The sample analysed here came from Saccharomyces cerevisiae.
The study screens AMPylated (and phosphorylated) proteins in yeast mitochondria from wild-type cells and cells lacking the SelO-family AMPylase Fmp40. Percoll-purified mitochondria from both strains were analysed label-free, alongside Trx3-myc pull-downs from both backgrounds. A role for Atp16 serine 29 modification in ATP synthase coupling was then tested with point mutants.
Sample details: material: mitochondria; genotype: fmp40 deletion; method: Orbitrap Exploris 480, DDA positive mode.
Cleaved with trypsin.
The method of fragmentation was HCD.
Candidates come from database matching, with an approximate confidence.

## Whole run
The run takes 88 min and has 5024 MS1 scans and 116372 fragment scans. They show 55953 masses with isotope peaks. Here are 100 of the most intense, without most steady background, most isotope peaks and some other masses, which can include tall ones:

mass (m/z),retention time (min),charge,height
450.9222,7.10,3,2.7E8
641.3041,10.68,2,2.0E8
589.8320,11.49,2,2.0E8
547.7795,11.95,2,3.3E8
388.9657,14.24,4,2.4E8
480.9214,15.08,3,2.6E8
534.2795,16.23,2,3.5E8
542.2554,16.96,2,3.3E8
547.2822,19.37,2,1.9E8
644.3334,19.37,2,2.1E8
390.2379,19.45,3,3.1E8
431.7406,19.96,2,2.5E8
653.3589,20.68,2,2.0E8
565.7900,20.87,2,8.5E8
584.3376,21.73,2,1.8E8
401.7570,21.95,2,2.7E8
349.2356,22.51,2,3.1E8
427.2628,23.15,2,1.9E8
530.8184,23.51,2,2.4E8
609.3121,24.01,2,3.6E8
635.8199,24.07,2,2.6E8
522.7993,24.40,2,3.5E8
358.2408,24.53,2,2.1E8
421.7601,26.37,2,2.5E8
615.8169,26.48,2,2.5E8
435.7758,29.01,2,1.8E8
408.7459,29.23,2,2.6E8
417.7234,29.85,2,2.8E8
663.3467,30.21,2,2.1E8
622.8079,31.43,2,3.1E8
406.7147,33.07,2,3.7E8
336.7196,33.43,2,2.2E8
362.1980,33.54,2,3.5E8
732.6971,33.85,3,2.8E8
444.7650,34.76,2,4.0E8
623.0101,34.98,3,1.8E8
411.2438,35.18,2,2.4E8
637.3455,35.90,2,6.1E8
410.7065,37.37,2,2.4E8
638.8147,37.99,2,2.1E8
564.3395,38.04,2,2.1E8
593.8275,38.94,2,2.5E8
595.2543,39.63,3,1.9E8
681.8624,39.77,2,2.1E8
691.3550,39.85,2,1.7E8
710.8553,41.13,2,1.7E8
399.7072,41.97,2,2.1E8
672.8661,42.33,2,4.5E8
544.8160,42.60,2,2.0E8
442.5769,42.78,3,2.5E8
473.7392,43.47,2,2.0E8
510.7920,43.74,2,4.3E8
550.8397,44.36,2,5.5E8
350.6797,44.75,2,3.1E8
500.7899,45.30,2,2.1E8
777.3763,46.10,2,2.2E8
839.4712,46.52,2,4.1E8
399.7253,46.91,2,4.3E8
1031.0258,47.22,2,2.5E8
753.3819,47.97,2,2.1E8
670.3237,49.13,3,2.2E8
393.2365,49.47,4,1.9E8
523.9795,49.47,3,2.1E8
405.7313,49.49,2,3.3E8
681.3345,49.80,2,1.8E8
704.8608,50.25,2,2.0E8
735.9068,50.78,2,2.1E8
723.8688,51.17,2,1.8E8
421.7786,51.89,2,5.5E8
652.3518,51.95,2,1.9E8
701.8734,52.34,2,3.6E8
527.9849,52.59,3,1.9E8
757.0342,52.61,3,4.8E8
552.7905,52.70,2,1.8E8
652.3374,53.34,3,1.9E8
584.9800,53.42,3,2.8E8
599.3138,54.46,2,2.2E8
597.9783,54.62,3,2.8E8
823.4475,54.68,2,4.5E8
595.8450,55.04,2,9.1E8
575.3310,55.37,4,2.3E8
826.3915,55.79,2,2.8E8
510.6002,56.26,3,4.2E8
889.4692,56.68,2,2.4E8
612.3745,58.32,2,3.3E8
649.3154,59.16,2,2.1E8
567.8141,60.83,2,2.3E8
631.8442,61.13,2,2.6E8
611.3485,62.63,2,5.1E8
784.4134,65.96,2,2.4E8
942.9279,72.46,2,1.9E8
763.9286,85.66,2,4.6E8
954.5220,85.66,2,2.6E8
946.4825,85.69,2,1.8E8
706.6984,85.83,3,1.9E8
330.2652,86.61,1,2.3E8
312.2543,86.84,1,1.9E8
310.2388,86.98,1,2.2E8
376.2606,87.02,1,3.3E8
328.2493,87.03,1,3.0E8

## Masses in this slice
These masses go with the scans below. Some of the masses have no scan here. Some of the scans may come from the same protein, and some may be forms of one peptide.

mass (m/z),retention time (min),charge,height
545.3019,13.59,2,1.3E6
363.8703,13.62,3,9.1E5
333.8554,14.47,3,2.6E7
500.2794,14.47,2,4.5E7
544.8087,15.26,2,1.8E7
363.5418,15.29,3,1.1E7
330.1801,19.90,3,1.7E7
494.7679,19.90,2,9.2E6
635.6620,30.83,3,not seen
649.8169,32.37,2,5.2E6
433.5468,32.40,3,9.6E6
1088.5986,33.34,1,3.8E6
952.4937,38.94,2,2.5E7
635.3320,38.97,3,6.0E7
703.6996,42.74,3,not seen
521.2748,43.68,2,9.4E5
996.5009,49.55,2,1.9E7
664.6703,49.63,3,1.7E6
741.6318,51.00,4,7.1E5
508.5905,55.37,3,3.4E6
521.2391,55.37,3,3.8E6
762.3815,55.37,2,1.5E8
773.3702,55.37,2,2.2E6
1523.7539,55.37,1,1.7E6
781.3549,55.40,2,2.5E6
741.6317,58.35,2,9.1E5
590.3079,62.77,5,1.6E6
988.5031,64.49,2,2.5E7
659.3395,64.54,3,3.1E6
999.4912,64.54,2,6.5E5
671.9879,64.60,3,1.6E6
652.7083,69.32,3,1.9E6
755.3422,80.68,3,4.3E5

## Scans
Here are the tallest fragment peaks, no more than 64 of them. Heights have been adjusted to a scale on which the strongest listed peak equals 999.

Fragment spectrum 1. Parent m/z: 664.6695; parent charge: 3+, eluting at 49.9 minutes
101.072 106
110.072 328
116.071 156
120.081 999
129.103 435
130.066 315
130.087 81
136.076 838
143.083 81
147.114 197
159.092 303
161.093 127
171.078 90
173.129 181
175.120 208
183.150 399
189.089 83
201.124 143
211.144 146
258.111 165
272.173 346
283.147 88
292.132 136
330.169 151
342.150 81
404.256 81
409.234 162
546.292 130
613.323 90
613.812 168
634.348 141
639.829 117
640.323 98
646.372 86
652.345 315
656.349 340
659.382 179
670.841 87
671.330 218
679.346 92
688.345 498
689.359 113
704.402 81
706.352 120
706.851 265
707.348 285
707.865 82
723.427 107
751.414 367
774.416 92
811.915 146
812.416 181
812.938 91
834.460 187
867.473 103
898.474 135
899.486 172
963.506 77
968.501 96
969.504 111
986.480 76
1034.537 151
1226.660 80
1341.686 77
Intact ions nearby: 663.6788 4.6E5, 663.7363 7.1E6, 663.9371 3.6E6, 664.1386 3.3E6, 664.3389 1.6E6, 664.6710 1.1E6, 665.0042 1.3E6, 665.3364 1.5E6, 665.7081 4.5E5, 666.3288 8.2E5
Likeliest peptide: STSIEVPPM[Oxidation]AESLTEGSLK (prob. 0.90)
Protein: Dihydrolipoyllysine-residue succinyltransferase component of 2-oxoglutarate dehydrogenase complex, mitochondrial (KGD2, P19262)
Labelled peaks:
y1-H2O+ 129.103
y1-NH3+ 130.087
y1+ 147.114
a2+ 161.093
b2-H2O+ 171.078
b2+ 189.089
b3-H2O+ 258.111
y4+ 404.256
y6+ 634.348
y12++ 639.829
y13-CH4SO++ 656.349
y13-H2O++ 679.346
y13++ 688.345
y8+ 834.460
y9+ 963.506
y10+ 1034.537

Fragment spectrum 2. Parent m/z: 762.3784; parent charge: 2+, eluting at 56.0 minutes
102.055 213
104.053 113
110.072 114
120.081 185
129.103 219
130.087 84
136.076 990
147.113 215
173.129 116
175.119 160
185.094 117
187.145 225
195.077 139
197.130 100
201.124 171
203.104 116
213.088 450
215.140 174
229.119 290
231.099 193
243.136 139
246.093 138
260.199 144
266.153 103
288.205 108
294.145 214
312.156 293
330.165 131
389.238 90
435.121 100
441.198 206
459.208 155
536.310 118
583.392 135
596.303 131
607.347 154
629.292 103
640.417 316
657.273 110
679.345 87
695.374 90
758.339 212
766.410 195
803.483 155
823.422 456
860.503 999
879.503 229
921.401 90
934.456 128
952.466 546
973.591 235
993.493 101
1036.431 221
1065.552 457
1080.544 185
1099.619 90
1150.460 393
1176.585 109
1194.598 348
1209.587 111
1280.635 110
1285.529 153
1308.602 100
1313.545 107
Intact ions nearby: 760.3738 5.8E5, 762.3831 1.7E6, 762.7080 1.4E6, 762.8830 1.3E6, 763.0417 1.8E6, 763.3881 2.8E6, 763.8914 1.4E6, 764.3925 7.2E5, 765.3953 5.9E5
Likeliest peptide: ETVELESEAFELK (prob. 0.99)
Protein: ATP synthase subunit 4, mitochondrial (ATP4, P05626)
Labelled peaks:
a1+ 102.055
imm. F 120.081
y1-H2O+ 129.103
y1-NH3+ 130.087
y1+ 147.113
a2+ 203.104
b2-H2O+ 213.088
b2+ 231.099
y2+ 260.199
b3-H2O+ 312.156
b3+ 330.165
y3+ 389.238
b4-H2O+ 441.198
b4+ 459.208
y4+ 536.310
y5+ 607.347
y7+ 823.422
y8-H2O+ 934.456
y8+ 952.466
y9+ 1065.552
y10-H2O+ 1176.585
y10+ 1194.598

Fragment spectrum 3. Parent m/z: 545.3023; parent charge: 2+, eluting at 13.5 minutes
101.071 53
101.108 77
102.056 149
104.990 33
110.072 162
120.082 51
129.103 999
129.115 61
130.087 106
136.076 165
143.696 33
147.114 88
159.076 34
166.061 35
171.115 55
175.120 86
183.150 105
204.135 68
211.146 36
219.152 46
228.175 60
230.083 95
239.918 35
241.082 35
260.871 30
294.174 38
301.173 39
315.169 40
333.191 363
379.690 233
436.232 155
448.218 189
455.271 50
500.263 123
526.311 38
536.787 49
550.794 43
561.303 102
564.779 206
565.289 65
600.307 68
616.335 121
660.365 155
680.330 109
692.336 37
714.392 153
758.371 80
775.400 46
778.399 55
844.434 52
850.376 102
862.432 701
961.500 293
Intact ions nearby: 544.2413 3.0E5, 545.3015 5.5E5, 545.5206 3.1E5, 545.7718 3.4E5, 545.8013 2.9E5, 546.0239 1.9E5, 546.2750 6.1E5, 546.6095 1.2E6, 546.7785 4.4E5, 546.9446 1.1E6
Likeliest peptide: KVSDVLN[Deamidated]ASR (prob. 0.99)
Protein: ATP synthase subunit 4, mitochondrial (ATP4, P05626)
Labelled peaks:
a1+ 101.108
imm. R 129.115
y1+ 175.120
b2-NH3+ 211.146
b2+ 228.175
y3+ 333.191
y7-NH3++ 379.690
y4+ 448.218
p-NH3++ 536.787
y5+ 561.303
y7-NH3+ 758.371
y7+ 775.400
y8+ 862.432
y9+ 961.500

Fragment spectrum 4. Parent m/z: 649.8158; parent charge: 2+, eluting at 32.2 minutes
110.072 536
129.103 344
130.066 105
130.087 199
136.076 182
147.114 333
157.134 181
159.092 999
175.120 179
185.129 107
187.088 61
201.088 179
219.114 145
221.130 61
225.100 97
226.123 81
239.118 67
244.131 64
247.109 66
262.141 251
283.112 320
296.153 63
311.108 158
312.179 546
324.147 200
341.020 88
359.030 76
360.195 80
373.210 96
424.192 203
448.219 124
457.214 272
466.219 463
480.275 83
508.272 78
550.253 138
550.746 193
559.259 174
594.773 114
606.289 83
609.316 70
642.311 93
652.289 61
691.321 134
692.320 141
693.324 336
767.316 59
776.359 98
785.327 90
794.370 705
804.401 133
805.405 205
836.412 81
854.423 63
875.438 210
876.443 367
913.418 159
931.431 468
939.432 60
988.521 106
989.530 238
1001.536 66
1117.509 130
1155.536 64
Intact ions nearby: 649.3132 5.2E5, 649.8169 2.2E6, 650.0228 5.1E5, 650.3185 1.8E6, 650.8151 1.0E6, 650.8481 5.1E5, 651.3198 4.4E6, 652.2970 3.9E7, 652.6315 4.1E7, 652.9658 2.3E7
Likeliest peptide: M[Oxidation]YLALTYDHR (prob. 0.99)
Protein: Dihydrolipoyllysine-residue succinyltransferase component of 2-oxoglutarate dehydrogenase complex, mitochondrial (KGD2, P19262)
Labelled peaks:
imm. H 110.072
imm. Y 136.076
y1+ 175.120
b2-CH4SO+ 247.109
a2+ 283.112
b2+ 311.108
y2+ 312.179
b3-CH4SO+ 360.195
b3+ 424.192
y5+ 691.321
y6+ 804.401
b7-H2O+ 854.423
y7+ 875.438
y8+ 988.521

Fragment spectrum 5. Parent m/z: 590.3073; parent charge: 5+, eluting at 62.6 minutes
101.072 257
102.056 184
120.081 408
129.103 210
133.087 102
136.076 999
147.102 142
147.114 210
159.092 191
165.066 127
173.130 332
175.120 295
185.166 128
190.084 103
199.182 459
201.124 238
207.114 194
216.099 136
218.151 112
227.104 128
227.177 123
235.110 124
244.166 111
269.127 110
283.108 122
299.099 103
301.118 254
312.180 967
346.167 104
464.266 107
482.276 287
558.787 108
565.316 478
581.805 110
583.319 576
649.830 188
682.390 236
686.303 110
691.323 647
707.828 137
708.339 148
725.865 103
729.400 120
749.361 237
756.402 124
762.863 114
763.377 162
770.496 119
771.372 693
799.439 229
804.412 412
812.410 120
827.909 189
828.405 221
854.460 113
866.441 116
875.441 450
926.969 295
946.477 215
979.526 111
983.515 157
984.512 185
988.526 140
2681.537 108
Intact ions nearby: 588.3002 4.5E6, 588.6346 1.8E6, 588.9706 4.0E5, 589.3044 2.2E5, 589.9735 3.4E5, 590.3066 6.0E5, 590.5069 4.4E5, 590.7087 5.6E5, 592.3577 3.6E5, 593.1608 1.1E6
Against scan 4, the neutral mass is about 1648.88 Da heavier. The peaks in common include scan 4's y1+, y2+, y5+, y6+, y7+ and y8+.
Likeliest peptide: ERPVTVN[Deamidated]GQIVSRPMMYLALTYDHR (prob. 0.80); or ERPVTVNGQ[Deamidated]IVSRPMMYLALTYDHR (prob. 0.05)
Protein: Dihydrolipoyllysine-residue succinyltransferase component of 2-oxoglutarate dehydrogenase complex, mitochondrial (KGD2, P19262)
Labelled peaks for the leading candidate:
imm. Q 101.072
a1+ 102.056
imm. Y 136.076
internal VT-CO 173.130
y1+ 175.120
internal VT 201.124
b2-NH3+ 269.127
internal N[Deamidated]GQ 301.118
y2+ 312.180
y5++ 346.167
b4-H2O+ 464.266
b4+ 482.276
b5-H2O+ 565.316
b5+ 583.319
b6+ 682.390
y5+ 691.323
y6+ 804.412
y7+ 875.441
y15++ 926.969
y16++ 983.515
y8+ 988.526

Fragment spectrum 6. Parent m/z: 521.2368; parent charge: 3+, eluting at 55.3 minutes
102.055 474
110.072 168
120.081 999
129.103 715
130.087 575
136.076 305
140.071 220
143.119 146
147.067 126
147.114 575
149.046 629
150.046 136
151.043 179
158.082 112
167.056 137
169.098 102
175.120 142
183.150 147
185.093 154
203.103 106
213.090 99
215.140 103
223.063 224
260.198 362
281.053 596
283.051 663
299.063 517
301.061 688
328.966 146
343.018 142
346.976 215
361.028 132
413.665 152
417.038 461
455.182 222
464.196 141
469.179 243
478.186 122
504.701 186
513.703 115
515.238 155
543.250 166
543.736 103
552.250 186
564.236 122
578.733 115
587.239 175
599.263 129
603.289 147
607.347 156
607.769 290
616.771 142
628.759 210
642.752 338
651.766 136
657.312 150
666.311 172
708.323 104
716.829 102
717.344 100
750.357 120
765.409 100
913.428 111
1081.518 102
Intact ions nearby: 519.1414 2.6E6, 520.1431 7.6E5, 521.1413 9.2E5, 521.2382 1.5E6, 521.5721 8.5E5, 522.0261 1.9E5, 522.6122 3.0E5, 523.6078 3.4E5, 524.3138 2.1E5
Relative to scan 2, this peptide measures about 37.95 Da heavier. Recurring here: that scan's y1+, y2+ and y5+.
Likeliest peptide: ETVELESEAFELK with a calcium ion in place of two protons (+37.947 Da) (unlocalised) (prob. 0.90)
Protein: ATP synthase subunit 4, mitochondrial (ATP4, P05626)
Labelled peaks:
a1+ 102.055
imm. F 120.081
y1-H2O+ 129.103
y1-NH3+ 130.087
y1+ 147.114
a2+ 203.103
b2-H2O+ 213.090
y2+ 260.198
p-H2O+++ 515.238
y9-H2O++ 543.250
y9-NH3++ 543.736
y9++ 552.250
y5+ 607.347
y10-H2O++ 607.769
y10++ 616.771
y11-H2O++ 657.312
y11++ 666.311
y12-NH3++ 708.323
y12++ 716.829

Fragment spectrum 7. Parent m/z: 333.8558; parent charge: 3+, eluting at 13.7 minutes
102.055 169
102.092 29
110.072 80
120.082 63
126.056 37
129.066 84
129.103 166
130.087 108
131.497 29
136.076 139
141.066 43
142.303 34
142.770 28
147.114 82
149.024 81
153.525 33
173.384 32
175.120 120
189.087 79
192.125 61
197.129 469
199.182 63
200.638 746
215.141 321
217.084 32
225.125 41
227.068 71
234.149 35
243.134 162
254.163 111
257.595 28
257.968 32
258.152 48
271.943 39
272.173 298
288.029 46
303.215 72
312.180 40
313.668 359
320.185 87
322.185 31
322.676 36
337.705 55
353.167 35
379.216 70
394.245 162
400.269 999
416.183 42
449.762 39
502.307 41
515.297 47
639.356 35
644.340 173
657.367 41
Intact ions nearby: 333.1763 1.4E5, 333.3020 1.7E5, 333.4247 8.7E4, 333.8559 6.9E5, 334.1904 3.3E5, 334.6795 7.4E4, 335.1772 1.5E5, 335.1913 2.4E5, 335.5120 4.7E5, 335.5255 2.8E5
Likeliest peptide: ELIEDPRK (prob. 0.99)
Protein: Dihydrolipoyllysine-residue succinyltransferase component of 2-oxoglutarate dehydrogenase complex, mitochondrial (KGD2, P19262)
Labelled peaks:
a1+ 102.055
y1-H2O+ 129.103
y1-NH3+ 130.087
y1+ 147.114
y3-NH3++ 192.125
y3++ 200.638
a2+ 215.141
b2-H2O+ 225.125
b2+ 243.134
internal PR 254.163
y4++ 258.152
y2+ 303.215
y5-H2O++ 313.668
y5++ 322.676
y6++ 379.216
y3+ 400.269
y4+ 515.297
y5+ 644.340

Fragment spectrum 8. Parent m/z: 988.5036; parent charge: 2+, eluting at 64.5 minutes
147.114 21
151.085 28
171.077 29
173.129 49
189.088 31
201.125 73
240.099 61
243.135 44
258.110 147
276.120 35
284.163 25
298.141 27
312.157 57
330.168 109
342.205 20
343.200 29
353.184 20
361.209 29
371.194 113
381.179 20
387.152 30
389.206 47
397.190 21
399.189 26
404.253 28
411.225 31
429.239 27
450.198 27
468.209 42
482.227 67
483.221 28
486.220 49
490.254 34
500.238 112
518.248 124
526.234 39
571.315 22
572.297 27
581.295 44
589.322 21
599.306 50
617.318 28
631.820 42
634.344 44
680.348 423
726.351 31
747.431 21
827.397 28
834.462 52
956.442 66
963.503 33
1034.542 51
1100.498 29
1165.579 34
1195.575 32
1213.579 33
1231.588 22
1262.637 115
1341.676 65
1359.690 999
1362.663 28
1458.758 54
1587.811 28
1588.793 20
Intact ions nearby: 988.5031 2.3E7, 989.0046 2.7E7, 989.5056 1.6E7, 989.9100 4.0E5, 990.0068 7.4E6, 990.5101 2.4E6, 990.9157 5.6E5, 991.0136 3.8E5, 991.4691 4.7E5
Relative to scan 1, this peptide measures about 15.99 Da lighter. Shared peaks include scan 1's b2+, y1+, y4+, y6+, y8+, y9+ and y10+. Shifted by that mass, divided by the ion's charge: that scan's y12++ to 631.820, y13++ to 680.348.
Likeliest peptide: STSIEVPPMAESLTEGSLK (prob. 0.99)
Protein: Dihydrolipoyllysine-residue succinyltransferase component of 2-oxoglutarate dehydrogenase complex, mitochondrial (KGD2, P19262)
Labelled peaks:
y1+ 147.114
b2-H2O+ 171.077
internal SI-CO 173.129
b2+ 189.088
internal SI 201.125
internal IE 243.135
b3-H2O+ 258.110
b3+ 276.120
internal SIE-H2O 312.157
internal SIE 330.168
internal IEV 342.205
a4+ 361.209
b4-H2O+ 371.194
b4+ 389.206
internal PPMA 397.190
y4+ 404.253
internal SIEV 429.239
a5+ 490.254
b5-H2O+ 500.238
b5+ 518.248
internal PPMAE 526.234
a6+ 589.322
b6-H2O+ 599.306
b6+ 617.318
y12++ 631.820
y6+ 634.344
y13++ 680.348
y7+ 747.431
y8+ 834.462
y9+ 963.503
y10+ 1034.542
y11+ 1165.579
y12+ 1262.637
y13-H2O+ 1341.676
y13+ 1359.690
y14+ 1458.758
y15+ 1587.811

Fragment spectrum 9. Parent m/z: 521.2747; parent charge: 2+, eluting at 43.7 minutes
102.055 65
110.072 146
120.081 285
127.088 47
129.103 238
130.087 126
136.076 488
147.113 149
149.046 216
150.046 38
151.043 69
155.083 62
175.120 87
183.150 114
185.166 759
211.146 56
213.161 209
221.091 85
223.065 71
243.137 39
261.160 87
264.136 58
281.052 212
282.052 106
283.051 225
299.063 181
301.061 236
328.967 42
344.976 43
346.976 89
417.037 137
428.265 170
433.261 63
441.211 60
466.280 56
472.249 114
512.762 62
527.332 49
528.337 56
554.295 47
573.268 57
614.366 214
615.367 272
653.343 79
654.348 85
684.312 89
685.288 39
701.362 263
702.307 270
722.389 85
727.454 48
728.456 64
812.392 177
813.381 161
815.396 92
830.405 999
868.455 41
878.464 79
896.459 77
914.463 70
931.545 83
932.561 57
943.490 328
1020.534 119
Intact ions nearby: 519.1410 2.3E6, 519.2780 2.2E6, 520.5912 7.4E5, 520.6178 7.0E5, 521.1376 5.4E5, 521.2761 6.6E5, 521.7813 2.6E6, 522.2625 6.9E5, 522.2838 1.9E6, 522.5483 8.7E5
Likeliest peptide: YGVSNFLNK (prob. 0.99)
Protein: Transaminated amino acid decarboxylase (ARO10, Q06408)
Labelled peaks:
imm. F 120.081
y1-H2O+ 129.103
y1-NH3+ 130.087
imm. Y 136.076
y1+ 147.113
b2+ 221.091
y2+ 261.160
p-NH3++ 512.762
y6+ 722.389
y8+ 878.464

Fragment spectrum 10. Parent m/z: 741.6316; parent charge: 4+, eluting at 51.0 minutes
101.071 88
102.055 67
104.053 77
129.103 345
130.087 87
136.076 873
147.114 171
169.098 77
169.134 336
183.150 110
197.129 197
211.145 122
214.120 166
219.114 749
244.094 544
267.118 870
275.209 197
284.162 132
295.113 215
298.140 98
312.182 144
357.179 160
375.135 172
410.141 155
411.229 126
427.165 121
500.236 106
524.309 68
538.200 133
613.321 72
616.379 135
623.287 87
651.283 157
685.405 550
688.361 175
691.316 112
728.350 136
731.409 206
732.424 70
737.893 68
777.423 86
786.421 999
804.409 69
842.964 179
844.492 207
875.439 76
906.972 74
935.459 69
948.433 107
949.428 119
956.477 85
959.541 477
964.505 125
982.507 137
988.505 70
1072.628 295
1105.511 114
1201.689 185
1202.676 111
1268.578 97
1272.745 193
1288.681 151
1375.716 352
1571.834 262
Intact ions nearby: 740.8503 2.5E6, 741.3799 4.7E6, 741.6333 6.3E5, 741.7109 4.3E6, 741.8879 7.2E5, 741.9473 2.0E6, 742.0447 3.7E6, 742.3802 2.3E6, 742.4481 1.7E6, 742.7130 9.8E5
Relative to scan 4, this peptide measures about 1664.88 Da heavier. Recurring here: that scan's y2+, y5+, y6+ and y7+.
Likeliest peptide: ERPVTVN[Deamidated]GQIVSRPMM[Oxidation]YLALTYDHR (prob. 0.50); or ERPVTVN[Deamidated]GQIVSRPM[Oxidation]MYLALTYDHR (prob. 0.35)
Protein: Dihydrolipoyllysine-residue succinyltransferase component of 2-oxoglutarate dehydrogenase complex, mitochondrial (KGD2, P19262)
Labelled peaks for the leading candidate:
imm. Q 101.071
a1+ 102.055
imm. M 104.053
imm. Y 136.076
y2+ 312.182
y5+ 691.316
y6+ 804.409
y7+ 875.439
b16++ 906.972
b9-H2O+ 964.505
b9+ 982.507
b17++ 988.505

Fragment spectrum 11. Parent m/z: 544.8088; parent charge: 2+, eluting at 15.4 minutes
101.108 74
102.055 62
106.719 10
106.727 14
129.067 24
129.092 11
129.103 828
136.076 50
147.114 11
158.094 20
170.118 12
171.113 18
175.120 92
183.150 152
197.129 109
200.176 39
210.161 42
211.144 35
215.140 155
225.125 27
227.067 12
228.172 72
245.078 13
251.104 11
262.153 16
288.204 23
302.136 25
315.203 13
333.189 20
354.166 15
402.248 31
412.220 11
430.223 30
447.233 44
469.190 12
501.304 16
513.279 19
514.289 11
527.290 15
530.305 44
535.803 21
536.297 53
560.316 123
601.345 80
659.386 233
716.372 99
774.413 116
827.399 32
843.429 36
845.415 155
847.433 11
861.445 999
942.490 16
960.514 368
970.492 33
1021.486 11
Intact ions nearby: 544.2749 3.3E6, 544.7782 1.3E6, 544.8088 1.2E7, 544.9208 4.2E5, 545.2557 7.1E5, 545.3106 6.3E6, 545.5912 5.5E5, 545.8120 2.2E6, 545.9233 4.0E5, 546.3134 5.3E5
Compared with scan 3, this peptide measures about 0.99 Da lighter. Recurring here: scan 3's b2+, y1+ and y3+. Shifted by that mass: scan 3's y4+ to 447.233, y5+ to 560.316, y7+ to 774.413, y8+ to 861.445, y9+ to 960.514.
Likeliest peptide: KVSDVLNASR (prob. 0.99)
Protein: ATP synthase subunit 4, mitochondrial (ATP4, P05626)
Labelled peaks:
a1+ 101.108
y1-NH3+ 158.094
y1+ 175.120
a2+ 200.176
b2-H2O+ 210.161
b2-NH3+ 211.144
b2+ 228.172
y2+ 262.153
internal VSD 302.136
b3+ 315.203
y3+ 333.189
b4-H2O+ 412.220
y4+ 447.233
p-H2O++ 535.803
p-NH3++ 536.297
y5+ 560.316
y6+ 659.386
y7+ 774.413
y8-H2O+ 843.429
y8+ 861.445
y9+ 960.514
Probable co-eluting peptide: EIEDAQNIR, charge 2, m/z 544.27; its peaks: y2+ 288.204, y3+ 402.248, y4+ 530.305, y5+ 601.345, y6+ 716.372, y7+ 845.415

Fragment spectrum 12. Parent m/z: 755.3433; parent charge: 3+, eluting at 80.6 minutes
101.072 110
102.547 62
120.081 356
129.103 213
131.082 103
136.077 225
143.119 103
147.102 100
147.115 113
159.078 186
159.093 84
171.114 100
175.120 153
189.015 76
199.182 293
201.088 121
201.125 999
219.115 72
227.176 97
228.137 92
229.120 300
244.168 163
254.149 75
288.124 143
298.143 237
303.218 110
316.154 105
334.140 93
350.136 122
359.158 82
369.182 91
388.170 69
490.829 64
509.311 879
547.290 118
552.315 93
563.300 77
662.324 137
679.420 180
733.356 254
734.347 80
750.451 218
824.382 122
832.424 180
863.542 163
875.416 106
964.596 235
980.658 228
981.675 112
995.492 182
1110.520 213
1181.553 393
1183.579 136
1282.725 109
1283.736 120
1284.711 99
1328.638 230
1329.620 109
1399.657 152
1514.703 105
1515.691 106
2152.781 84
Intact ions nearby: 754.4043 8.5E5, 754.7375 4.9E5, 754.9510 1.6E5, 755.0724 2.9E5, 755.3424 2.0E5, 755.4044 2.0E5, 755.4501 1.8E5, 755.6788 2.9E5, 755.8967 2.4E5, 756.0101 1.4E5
Likeliest peptide: DLSAEAYDAFADYVADDEKR (prob. 0.99)
Protein: Mitochondrial distribution and morphology protein 31 (MDM31, P38880)
Labelled peaks:
imm. F 120.081
internal SA-CO 131.082
imm. Y 136.077
internal VA-CO 143.119
internal SA 159.078
internal VA 171.114
y1+ 175.120
internal AE 201.088
a2+ 201.125
internal AF 219.115
b2+ 229.120
internal SAE 288.124
b3-H2O+ 298.143
y2+ 303.218
b3+ 316.154
internal SAEA 359.158
b4-H2O+ 369.182
y4+ 547.290
y5+ 662.324
y6+ 733.356
y7+ 832.424
y8+ 995.492
y9+ 1110.520
y10+ 1181.553
y11+ 1328.638
y12+ 1399.657
y13+ 1514.703

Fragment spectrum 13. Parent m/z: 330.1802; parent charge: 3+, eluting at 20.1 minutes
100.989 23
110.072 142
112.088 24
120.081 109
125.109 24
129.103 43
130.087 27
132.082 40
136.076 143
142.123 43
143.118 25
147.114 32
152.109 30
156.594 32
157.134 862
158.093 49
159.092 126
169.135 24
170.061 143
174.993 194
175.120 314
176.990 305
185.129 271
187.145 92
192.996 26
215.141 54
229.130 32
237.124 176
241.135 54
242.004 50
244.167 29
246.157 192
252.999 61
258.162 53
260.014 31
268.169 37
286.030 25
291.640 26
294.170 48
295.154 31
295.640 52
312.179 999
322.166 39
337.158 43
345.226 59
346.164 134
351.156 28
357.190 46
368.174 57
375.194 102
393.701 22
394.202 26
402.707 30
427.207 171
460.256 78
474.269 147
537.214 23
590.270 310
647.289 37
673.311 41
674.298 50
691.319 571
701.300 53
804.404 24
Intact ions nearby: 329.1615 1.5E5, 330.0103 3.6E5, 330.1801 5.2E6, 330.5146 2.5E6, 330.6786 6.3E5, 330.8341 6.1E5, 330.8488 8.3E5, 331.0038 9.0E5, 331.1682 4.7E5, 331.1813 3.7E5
Against scan 4, the neutral mass is about 310.10 Da lighter. Recurring here: that scan's y1+, y2+, y5+ and y6+.
Likeliest peptide: LALTYDHR (prob. 0.99)
Protein: Dihydrolipoyllysine-residue succinyltransferase component of 2-oxoglutarate dehydrogenase complex, mitochondrial (KGD2, P19262)
Labelled peaks:
imm. H 110.072
imm. R-NH3 112.088
imm. Y 136.076
y2++ 156.594
a2+ 157.134
y1-NH3+ 158.093
y1+ 175.120
b2+ 185.129
internal LT-CO 187.145
internal LT 215.141
y2-H2O+ 294.170
y2-NH3+ 295.154
y4++ 295.640
y2+ 312.179
y5-H2O++ 337.158
y5++ 346.164
y6-H2O++ 393.701
y6++ 402.707
y3+ 427.207
y4+ 590.270
y5-H2O+ 673.311
y5-NH3+ 674.298
y5+ 691.319
y6+ 804.404

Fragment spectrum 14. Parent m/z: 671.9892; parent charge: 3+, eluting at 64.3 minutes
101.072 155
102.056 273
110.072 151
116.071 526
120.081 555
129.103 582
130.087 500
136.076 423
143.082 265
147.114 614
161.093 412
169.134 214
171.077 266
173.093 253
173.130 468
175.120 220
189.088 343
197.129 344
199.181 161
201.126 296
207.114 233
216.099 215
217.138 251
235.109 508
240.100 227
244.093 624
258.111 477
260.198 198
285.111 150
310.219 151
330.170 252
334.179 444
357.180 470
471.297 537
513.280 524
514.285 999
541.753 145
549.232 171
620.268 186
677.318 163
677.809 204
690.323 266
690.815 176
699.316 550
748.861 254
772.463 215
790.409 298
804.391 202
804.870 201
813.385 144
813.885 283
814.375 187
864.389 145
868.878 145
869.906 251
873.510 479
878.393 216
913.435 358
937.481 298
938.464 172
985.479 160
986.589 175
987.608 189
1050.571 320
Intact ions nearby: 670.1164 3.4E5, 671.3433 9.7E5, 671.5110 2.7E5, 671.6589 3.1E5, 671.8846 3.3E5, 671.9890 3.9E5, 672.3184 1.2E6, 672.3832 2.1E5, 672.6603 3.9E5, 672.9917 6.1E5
Likeliest peptide: STSIEVPPMAESLTEGSLK, carrying a potassium ion in place of a proton (+37.956 Da) at an undetermined site (prob. 0.40)
Protein: Dihydrolipoyllysine-residue succinyltransferase component of 2-oxoglutarate dehydrogenase complex, mitochondrial (KGD2, P19262), if the peptide is right
Labelled peaks:
imm. E 102.056
y1-H2O+ 129.103
y1-NH3+ 130.087
y1+ 147.114
a2+ 161.093
b2-H2O+ 171.077
b2+ 189.088
b3-H2O+ 258.111
y2+ 260.198
y13-H2O++ 690.323
y13-NH3++ 690.815
y13++ 699.316
y14++ 748.861
y15-NH3++ 804.870
y15++ 813.385
y16++ 869.906
y17++ 913.435

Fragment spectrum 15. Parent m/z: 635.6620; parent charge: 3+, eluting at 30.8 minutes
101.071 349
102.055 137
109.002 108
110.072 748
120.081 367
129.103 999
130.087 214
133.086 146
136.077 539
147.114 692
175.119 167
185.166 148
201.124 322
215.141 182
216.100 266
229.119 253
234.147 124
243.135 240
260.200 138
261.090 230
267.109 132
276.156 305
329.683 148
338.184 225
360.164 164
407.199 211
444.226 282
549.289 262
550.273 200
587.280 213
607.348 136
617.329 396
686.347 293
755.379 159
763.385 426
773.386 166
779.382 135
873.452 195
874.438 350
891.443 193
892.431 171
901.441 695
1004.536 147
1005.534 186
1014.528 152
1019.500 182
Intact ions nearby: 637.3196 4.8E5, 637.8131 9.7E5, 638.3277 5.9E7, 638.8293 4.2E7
Likeliest peptide: DRIDSVSQLQN[Deamidated]VAETTK (prob. 0.85)
Protein: ATP synthase subunit 4, mitochondrial (ATP4, P05626)
Labelled peaks:
imm. Q 101.071
imm. E 102.055
y1-H2O+ 129.103
y1-NH3+ 130.087
y1+ 147.114
y5+ 549.289
b5+ 587.280
b6+ 686.347
b7-H2O+ 755.379
y7+ 763.385
b7+ 773.386
y8+ 891.443
b8+ 901.441
y9+ 1004.536
y9+ M+1 1005.534
b9+ 1014.528

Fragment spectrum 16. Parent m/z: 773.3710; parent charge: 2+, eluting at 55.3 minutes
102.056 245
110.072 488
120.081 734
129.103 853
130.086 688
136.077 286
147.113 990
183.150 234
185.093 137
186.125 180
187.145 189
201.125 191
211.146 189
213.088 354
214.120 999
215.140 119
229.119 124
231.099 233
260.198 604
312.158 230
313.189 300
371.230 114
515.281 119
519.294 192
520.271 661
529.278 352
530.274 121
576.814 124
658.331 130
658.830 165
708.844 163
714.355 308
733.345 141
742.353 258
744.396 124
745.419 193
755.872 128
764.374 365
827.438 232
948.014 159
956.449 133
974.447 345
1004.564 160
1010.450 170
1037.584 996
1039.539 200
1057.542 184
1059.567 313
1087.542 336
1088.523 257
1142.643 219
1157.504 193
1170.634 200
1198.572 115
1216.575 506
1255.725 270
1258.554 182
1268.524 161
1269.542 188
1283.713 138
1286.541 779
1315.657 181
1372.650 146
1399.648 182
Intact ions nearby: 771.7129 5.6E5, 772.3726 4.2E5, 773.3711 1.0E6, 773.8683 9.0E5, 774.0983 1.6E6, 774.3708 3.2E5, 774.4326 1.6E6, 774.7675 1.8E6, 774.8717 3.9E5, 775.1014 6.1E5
Relative to scan 2, the neutral mass is about 21.99 Da heavier. The peaks in common include scan 2's b2+, y1+ and y2+. Shifted by that mass: scan 2's y8+ to 974.447, y9+ to 1087.542, y10+ to 1216.575.
Likeliest peptide: ETVELESEAFELK with a sodium ion in place of a proton (+21.982 Da); the site is not settled (prob. 0.90)
Protein: ATP synthase subunit 4, mitochondrial (ATP4, P05626)
Labelled peaks:
a1+ 102.056
imm. F 120.081
y1-H2O+ 129.103
y1-NH3+ 130.086
y1+ 147.113
internal TV 201.125
b2-H2O+ 213.088
internal VE 229.119
b2+ 231.099
y2+ 260.198
b3-H2O+ 312.158
y3-H2O+ 371.230
y4-NH3+ 519.294
y11++ 658.331
y11++ M+1 658.830
y12++ 708.844
p-H2O++ 764.374
y8-H2O+ 956.449
y8+ 974.447
b9+ 1010.450
y9+ 1087.542
b10+ 1157.504
y10-H2O+ 1198.572
y10+ 1216.575
a11+ 1258.554
b11-H2O+ 1268.524
b11+ 1286.541
y11+ 1315.657
b12+ 1399.648

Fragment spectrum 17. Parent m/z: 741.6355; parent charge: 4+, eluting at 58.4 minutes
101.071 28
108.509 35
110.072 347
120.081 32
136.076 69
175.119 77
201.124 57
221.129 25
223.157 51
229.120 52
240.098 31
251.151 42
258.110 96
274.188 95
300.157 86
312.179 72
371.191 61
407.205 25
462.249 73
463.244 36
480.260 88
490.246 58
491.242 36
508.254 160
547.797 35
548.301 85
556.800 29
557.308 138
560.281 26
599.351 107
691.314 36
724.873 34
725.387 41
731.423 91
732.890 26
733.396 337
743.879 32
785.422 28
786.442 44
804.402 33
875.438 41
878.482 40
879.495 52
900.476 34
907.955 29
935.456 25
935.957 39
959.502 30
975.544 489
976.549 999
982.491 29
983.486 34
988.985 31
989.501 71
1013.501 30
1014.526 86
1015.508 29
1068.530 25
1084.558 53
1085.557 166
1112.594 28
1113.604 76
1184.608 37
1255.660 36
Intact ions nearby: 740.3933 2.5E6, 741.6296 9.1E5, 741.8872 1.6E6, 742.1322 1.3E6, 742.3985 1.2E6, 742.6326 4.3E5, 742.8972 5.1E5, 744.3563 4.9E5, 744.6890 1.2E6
Likeliest peptide: ERPVTVNGQIVSRPMM[Oxidation]YLALTYDHR isolated at M+1 (prob. 0.40); or ERPVTVNGQIVSRPM[Oxidation]MYLALTYDHR isolated at M+1 (prob. 0.30); or ERPVTVN[Deamidated]GQIVSRPM[Oxidation]MYLALTYDHR (prob. 0.10)
Protein: Dihydrolipoyllysine-residue succinyltransferase component of 2-oxoglutarate dehydrogenase complex, mitochondrial (KGD2, P19262), if the peptide is right
Labelled peaks for the leading candidate:
imm. Q 101.071
imm. H 110.072
imm. Y 136.076
y1+ 175.119
y2+ 312.179
b10++ 547.797
b10++ M+1 548.301
y5+ 691.314
p-CH4SO++++ 725.387
y6+ 804.402
y7+ 875.438
y16-H2O++ 982.491

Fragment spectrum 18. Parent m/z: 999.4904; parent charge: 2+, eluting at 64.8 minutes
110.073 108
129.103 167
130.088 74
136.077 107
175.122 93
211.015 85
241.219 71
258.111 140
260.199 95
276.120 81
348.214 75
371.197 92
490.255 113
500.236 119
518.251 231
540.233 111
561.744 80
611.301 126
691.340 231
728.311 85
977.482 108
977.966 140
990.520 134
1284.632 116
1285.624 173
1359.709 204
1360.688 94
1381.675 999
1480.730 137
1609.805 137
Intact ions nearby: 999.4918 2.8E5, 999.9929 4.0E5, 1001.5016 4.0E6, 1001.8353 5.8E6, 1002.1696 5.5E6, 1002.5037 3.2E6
Likeliest peptide: STSIEVPPMAESLTEGSLK and a sodium ion in place of a proton (+21.982 Da), position not fixed by the fragments (prob. 0.40)
Protein: Dihydrolipoyllysine-residue succinyltransferase component of 2-oxoglutarate dehydrogenase complex, mitochondrial (KGD2, P19262), if the peptide is right
Labelled peaks:
y1-H2O+ 129.103
y1-NH3+ 130.088
b3-H2O+ 258.111
y2+ 260.199
b3+ 276.120
b4-H2O+ 371.197
a5+ 490.255
b5-H2O+ 500.236
b5+ 518.251
y13++ 691.340
y12+ 1284.632
y13+ 1381.675
y14+ 1480.730
y15+ 1609.805

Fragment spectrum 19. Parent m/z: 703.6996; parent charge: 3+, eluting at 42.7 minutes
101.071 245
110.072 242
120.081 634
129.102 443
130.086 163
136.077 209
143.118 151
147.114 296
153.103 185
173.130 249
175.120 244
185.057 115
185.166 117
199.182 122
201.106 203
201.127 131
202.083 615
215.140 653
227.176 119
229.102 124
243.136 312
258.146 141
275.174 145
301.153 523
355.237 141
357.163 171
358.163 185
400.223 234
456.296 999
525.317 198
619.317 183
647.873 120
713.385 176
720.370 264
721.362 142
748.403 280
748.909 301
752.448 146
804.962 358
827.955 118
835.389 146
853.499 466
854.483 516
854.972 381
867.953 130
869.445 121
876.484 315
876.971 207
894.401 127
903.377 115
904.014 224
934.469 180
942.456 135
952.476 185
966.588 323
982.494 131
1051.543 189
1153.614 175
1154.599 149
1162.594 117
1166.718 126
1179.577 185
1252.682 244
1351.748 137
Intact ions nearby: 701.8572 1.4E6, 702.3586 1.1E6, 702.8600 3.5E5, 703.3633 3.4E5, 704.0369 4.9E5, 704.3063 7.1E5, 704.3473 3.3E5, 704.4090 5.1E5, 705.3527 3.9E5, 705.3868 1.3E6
Likeliest peptide: LEDPTN[Deamidated]GQSSIITQVHLQK (prob. 0.90)
Protein: Transaminated amino acid decarboxylase (ARO10, Q06408)
Labelled peaks:
imm. Q 101.071
imm. H 110.072
y1-H2O+ 129.102
y1-NH3+ 130.086
y1+ 147.114
a2+ 215.140
b2+ 243.136
y2-NH3+ 258.146
y2+ 275.174
b3+ 358.163
y4+ 525.317
y6+ 752.448
y15++ 827.955
y7+ 853.499
y16-NH3++ 867.953
y16++ 876.484
y8+ 966.588
y10+ 1166.718

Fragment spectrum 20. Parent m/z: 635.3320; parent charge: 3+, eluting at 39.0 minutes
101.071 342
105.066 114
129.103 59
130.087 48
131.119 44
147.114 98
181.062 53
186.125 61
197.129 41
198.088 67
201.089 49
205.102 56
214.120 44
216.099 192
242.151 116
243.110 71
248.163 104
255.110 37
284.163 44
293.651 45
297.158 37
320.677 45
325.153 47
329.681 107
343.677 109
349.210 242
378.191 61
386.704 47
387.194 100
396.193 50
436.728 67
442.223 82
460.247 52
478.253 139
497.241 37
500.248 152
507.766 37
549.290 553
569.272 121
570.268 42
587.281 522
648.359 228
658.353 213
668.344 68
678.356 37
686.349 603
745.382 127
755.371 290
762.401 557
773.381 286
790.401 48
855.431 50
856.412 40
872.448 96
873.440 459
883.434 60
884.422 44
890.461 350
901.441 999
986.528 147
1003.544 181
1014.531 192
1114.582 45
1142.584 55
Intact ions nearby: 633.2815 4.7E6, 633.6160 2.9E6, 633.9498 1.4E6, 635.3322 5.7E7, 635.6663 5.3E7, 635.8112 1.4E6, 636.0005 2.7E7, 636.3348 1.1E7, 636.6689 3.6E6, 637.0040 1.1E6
Relative to scan 15, this peptide measures about 0.99 Da lighter. Shared peaks include that scan's b5+, b6+, b7+, b8+, b9+, y1+ and y5+. Shifted by that mass: that scan's y7+ to 762.401, y8+ to 890.461, y9+ to 1003.544.
Likeliest peptide: DRIDSVSQLQNVAETTK (prob. 0.99)
Protein: ATP synthase subunit 4, mitochondrial (ATP4, P05626)
Labelled peaks:
imm. Q 101.071
y1-H2O+ 129.103
y1-NH3+ 130.087
y1+ 147.114
internal NV-CO 186.125
internal SQ-H2O 198.088
internal AE 201.089
internal NV 214.120
internal SQ 216.099
internal QL 242.151
internal QN 243.110
y2+ 248.163
b2-NH3+ 255.110
b6++ 343.677
y3+ 349.210
b7-H2O++ 378.191
b7++ 387.194
y8-H2O++ 436.728
b8-H2O++ 442.223
y4+ 478.253
b4+ 500.248
b9++ 507.766
y5+ 549.290
b5-H2O+ 569.272
b5+ 587.281
y6+ 648.359
a6+ 658.353
b6-H2O+ 668.344
b12++ 678.356
b6+ 686.349
y7-NH3+ 745.382
b7-H2O+ 755.371
y7+ 762.401
b7+ 773.381
y8-H2O+ 872.448
y8-NH3+ 873.440
b8-H2O+ 883.434
b8-NH3+ 884.422
y8+ 890.461
b8+ 901.441
y9-NH3+ 986.528
y9+ 1003.544
b9+ 1014.531
y10-NH3+ 1114.582
b10+ 1142.584

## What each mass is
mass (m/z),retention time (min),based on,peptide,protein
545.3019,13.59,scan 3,KVSDVLN[Deamidated]ASR,ATP4
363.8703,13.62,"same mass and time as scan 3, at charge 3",KVSDVLN[Deamidated]ASR,ATP4
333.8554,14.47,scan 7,ELIEDPRK,KGD2
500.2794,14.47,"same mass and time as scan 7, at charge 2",ELIEDPRK,KGD2
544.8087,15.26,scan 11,KVSDVLNASR,ATP4
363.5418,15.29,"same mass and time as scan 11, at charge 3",KVSDVLNASR,ATP4
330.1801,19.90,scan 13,LALTYDHR,KGD2
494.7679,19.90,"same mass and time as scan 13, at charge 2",LALTYDHR,KGD2
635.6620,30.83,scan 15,DRIDSVSQLQN[Deamidated]VAETTK,ATP4
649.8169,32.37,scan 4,M[Oxidation]YLALTYDHR,KGD2
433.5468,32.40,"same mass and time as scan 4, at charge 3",M[Oxidation]YLALTYDHR,KGD2
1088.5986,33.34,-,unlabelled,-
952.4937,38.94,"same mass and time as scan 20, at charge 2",DRIDSVSQLQNVAETTK,ATP4
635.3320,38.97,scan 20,DRIDSVSQLQNVAETTK,ATP4
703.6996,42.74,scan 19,LEDPTN[Deamidated]GQSSIITQVHLQK,ARO10
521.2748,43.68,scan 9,YGVSNFLNK,ARO10
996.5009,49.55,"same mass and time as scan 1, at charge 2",STSIEVPPM[Oxidation]AESLTEGSLK,KGD2
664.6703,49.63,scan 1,STSIEVPPM[Oxidation]AESLTEGSLK,KGD2
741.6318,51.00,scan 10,ERPVTVN[Deamidated]GQIVSRPMM[Oxidation]YLALTYDHR (site uncertain),KGD2
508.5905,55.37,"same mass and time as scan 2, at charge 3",ETVELESEAFELK,ATP4
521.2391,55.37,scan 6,ETVELESEAFELK with a calcium ion in place of two protons (+37.947 Da); the site is not settled,ATP4
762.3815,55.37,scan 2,ETVELESEAFELK,ATP4
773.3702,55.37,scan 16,ETVELESEAFELK + a sodium ion in place of a proton (+21.982 Da) (site open),ATP4
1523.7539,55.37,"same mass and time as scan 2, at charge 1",ETVELESEAFELK,ATP4
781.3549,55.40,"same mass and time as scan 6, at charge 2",ETVELESEAFELK with a calcium ion in place of two protons (+37.947 Da) (unlocalised),ATP4
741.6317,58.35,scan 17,ERPVTVNGQIVSRPMM[Oxidation]YLALTYDHR isolated at M+1 (only a guess),"KGD2, if the peptide is right"
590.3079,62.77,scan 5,ERPVTVN[Deamidated]GQIVSRPMMYLALTYDHR (uncertain),KGD2
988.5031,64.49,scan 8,STSIEVPPMAESLTEGSLK,KGD2
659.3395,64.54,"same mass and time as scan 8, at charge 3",STSIEVPPMAESLTEGSLK,KGD2
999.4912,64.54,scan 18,STSIEVPPMAESLTEGSLK + a sodium ion in place of a proton (+21.982 Da) (site open) (only a guess),"KGD2, if the peptide is right"
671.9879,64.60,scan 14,"STSIEVPPMAESLTEGSLK and a potassium ion in place of a proton (+37.956 Da), position not fixed by the fragments (only a guess)","KGD2, if the peptide is right"
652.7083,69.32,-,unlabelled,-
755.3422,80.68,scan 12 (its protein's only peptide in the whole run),DLSAEAYDAFADYVADDEKR,MDM31 (rests on one peptide)

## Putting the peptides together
- Scans 1, 4, 5, 7, 8, 10 and 13: 5 peptides of Dihydrolipoyllysine-residue succinyltransferase component of 2-oxoglutarate dehydrogenase complex, mitochondrial (KGD2, P19262). These scans cover residues 73-91, 412-436 and 452-459 of its 463 residues. Scans 14, 17 and 18 may belong here too.
- Scans 2, 3, 6, 11, 15, 16 and 20: 3 peptides of ATP synthase subunit 4, mitochondrial (ATP4, P05626). These scans cover residues 122-131, 140-156 and 164-176 of its 244 residues.
- Scans 9 and 19: 2 peptides of Transaminated amino acid decarboxylase (ARO10, Q06408). These scans cover residues 268-276 and 410-428 of its 635 residues.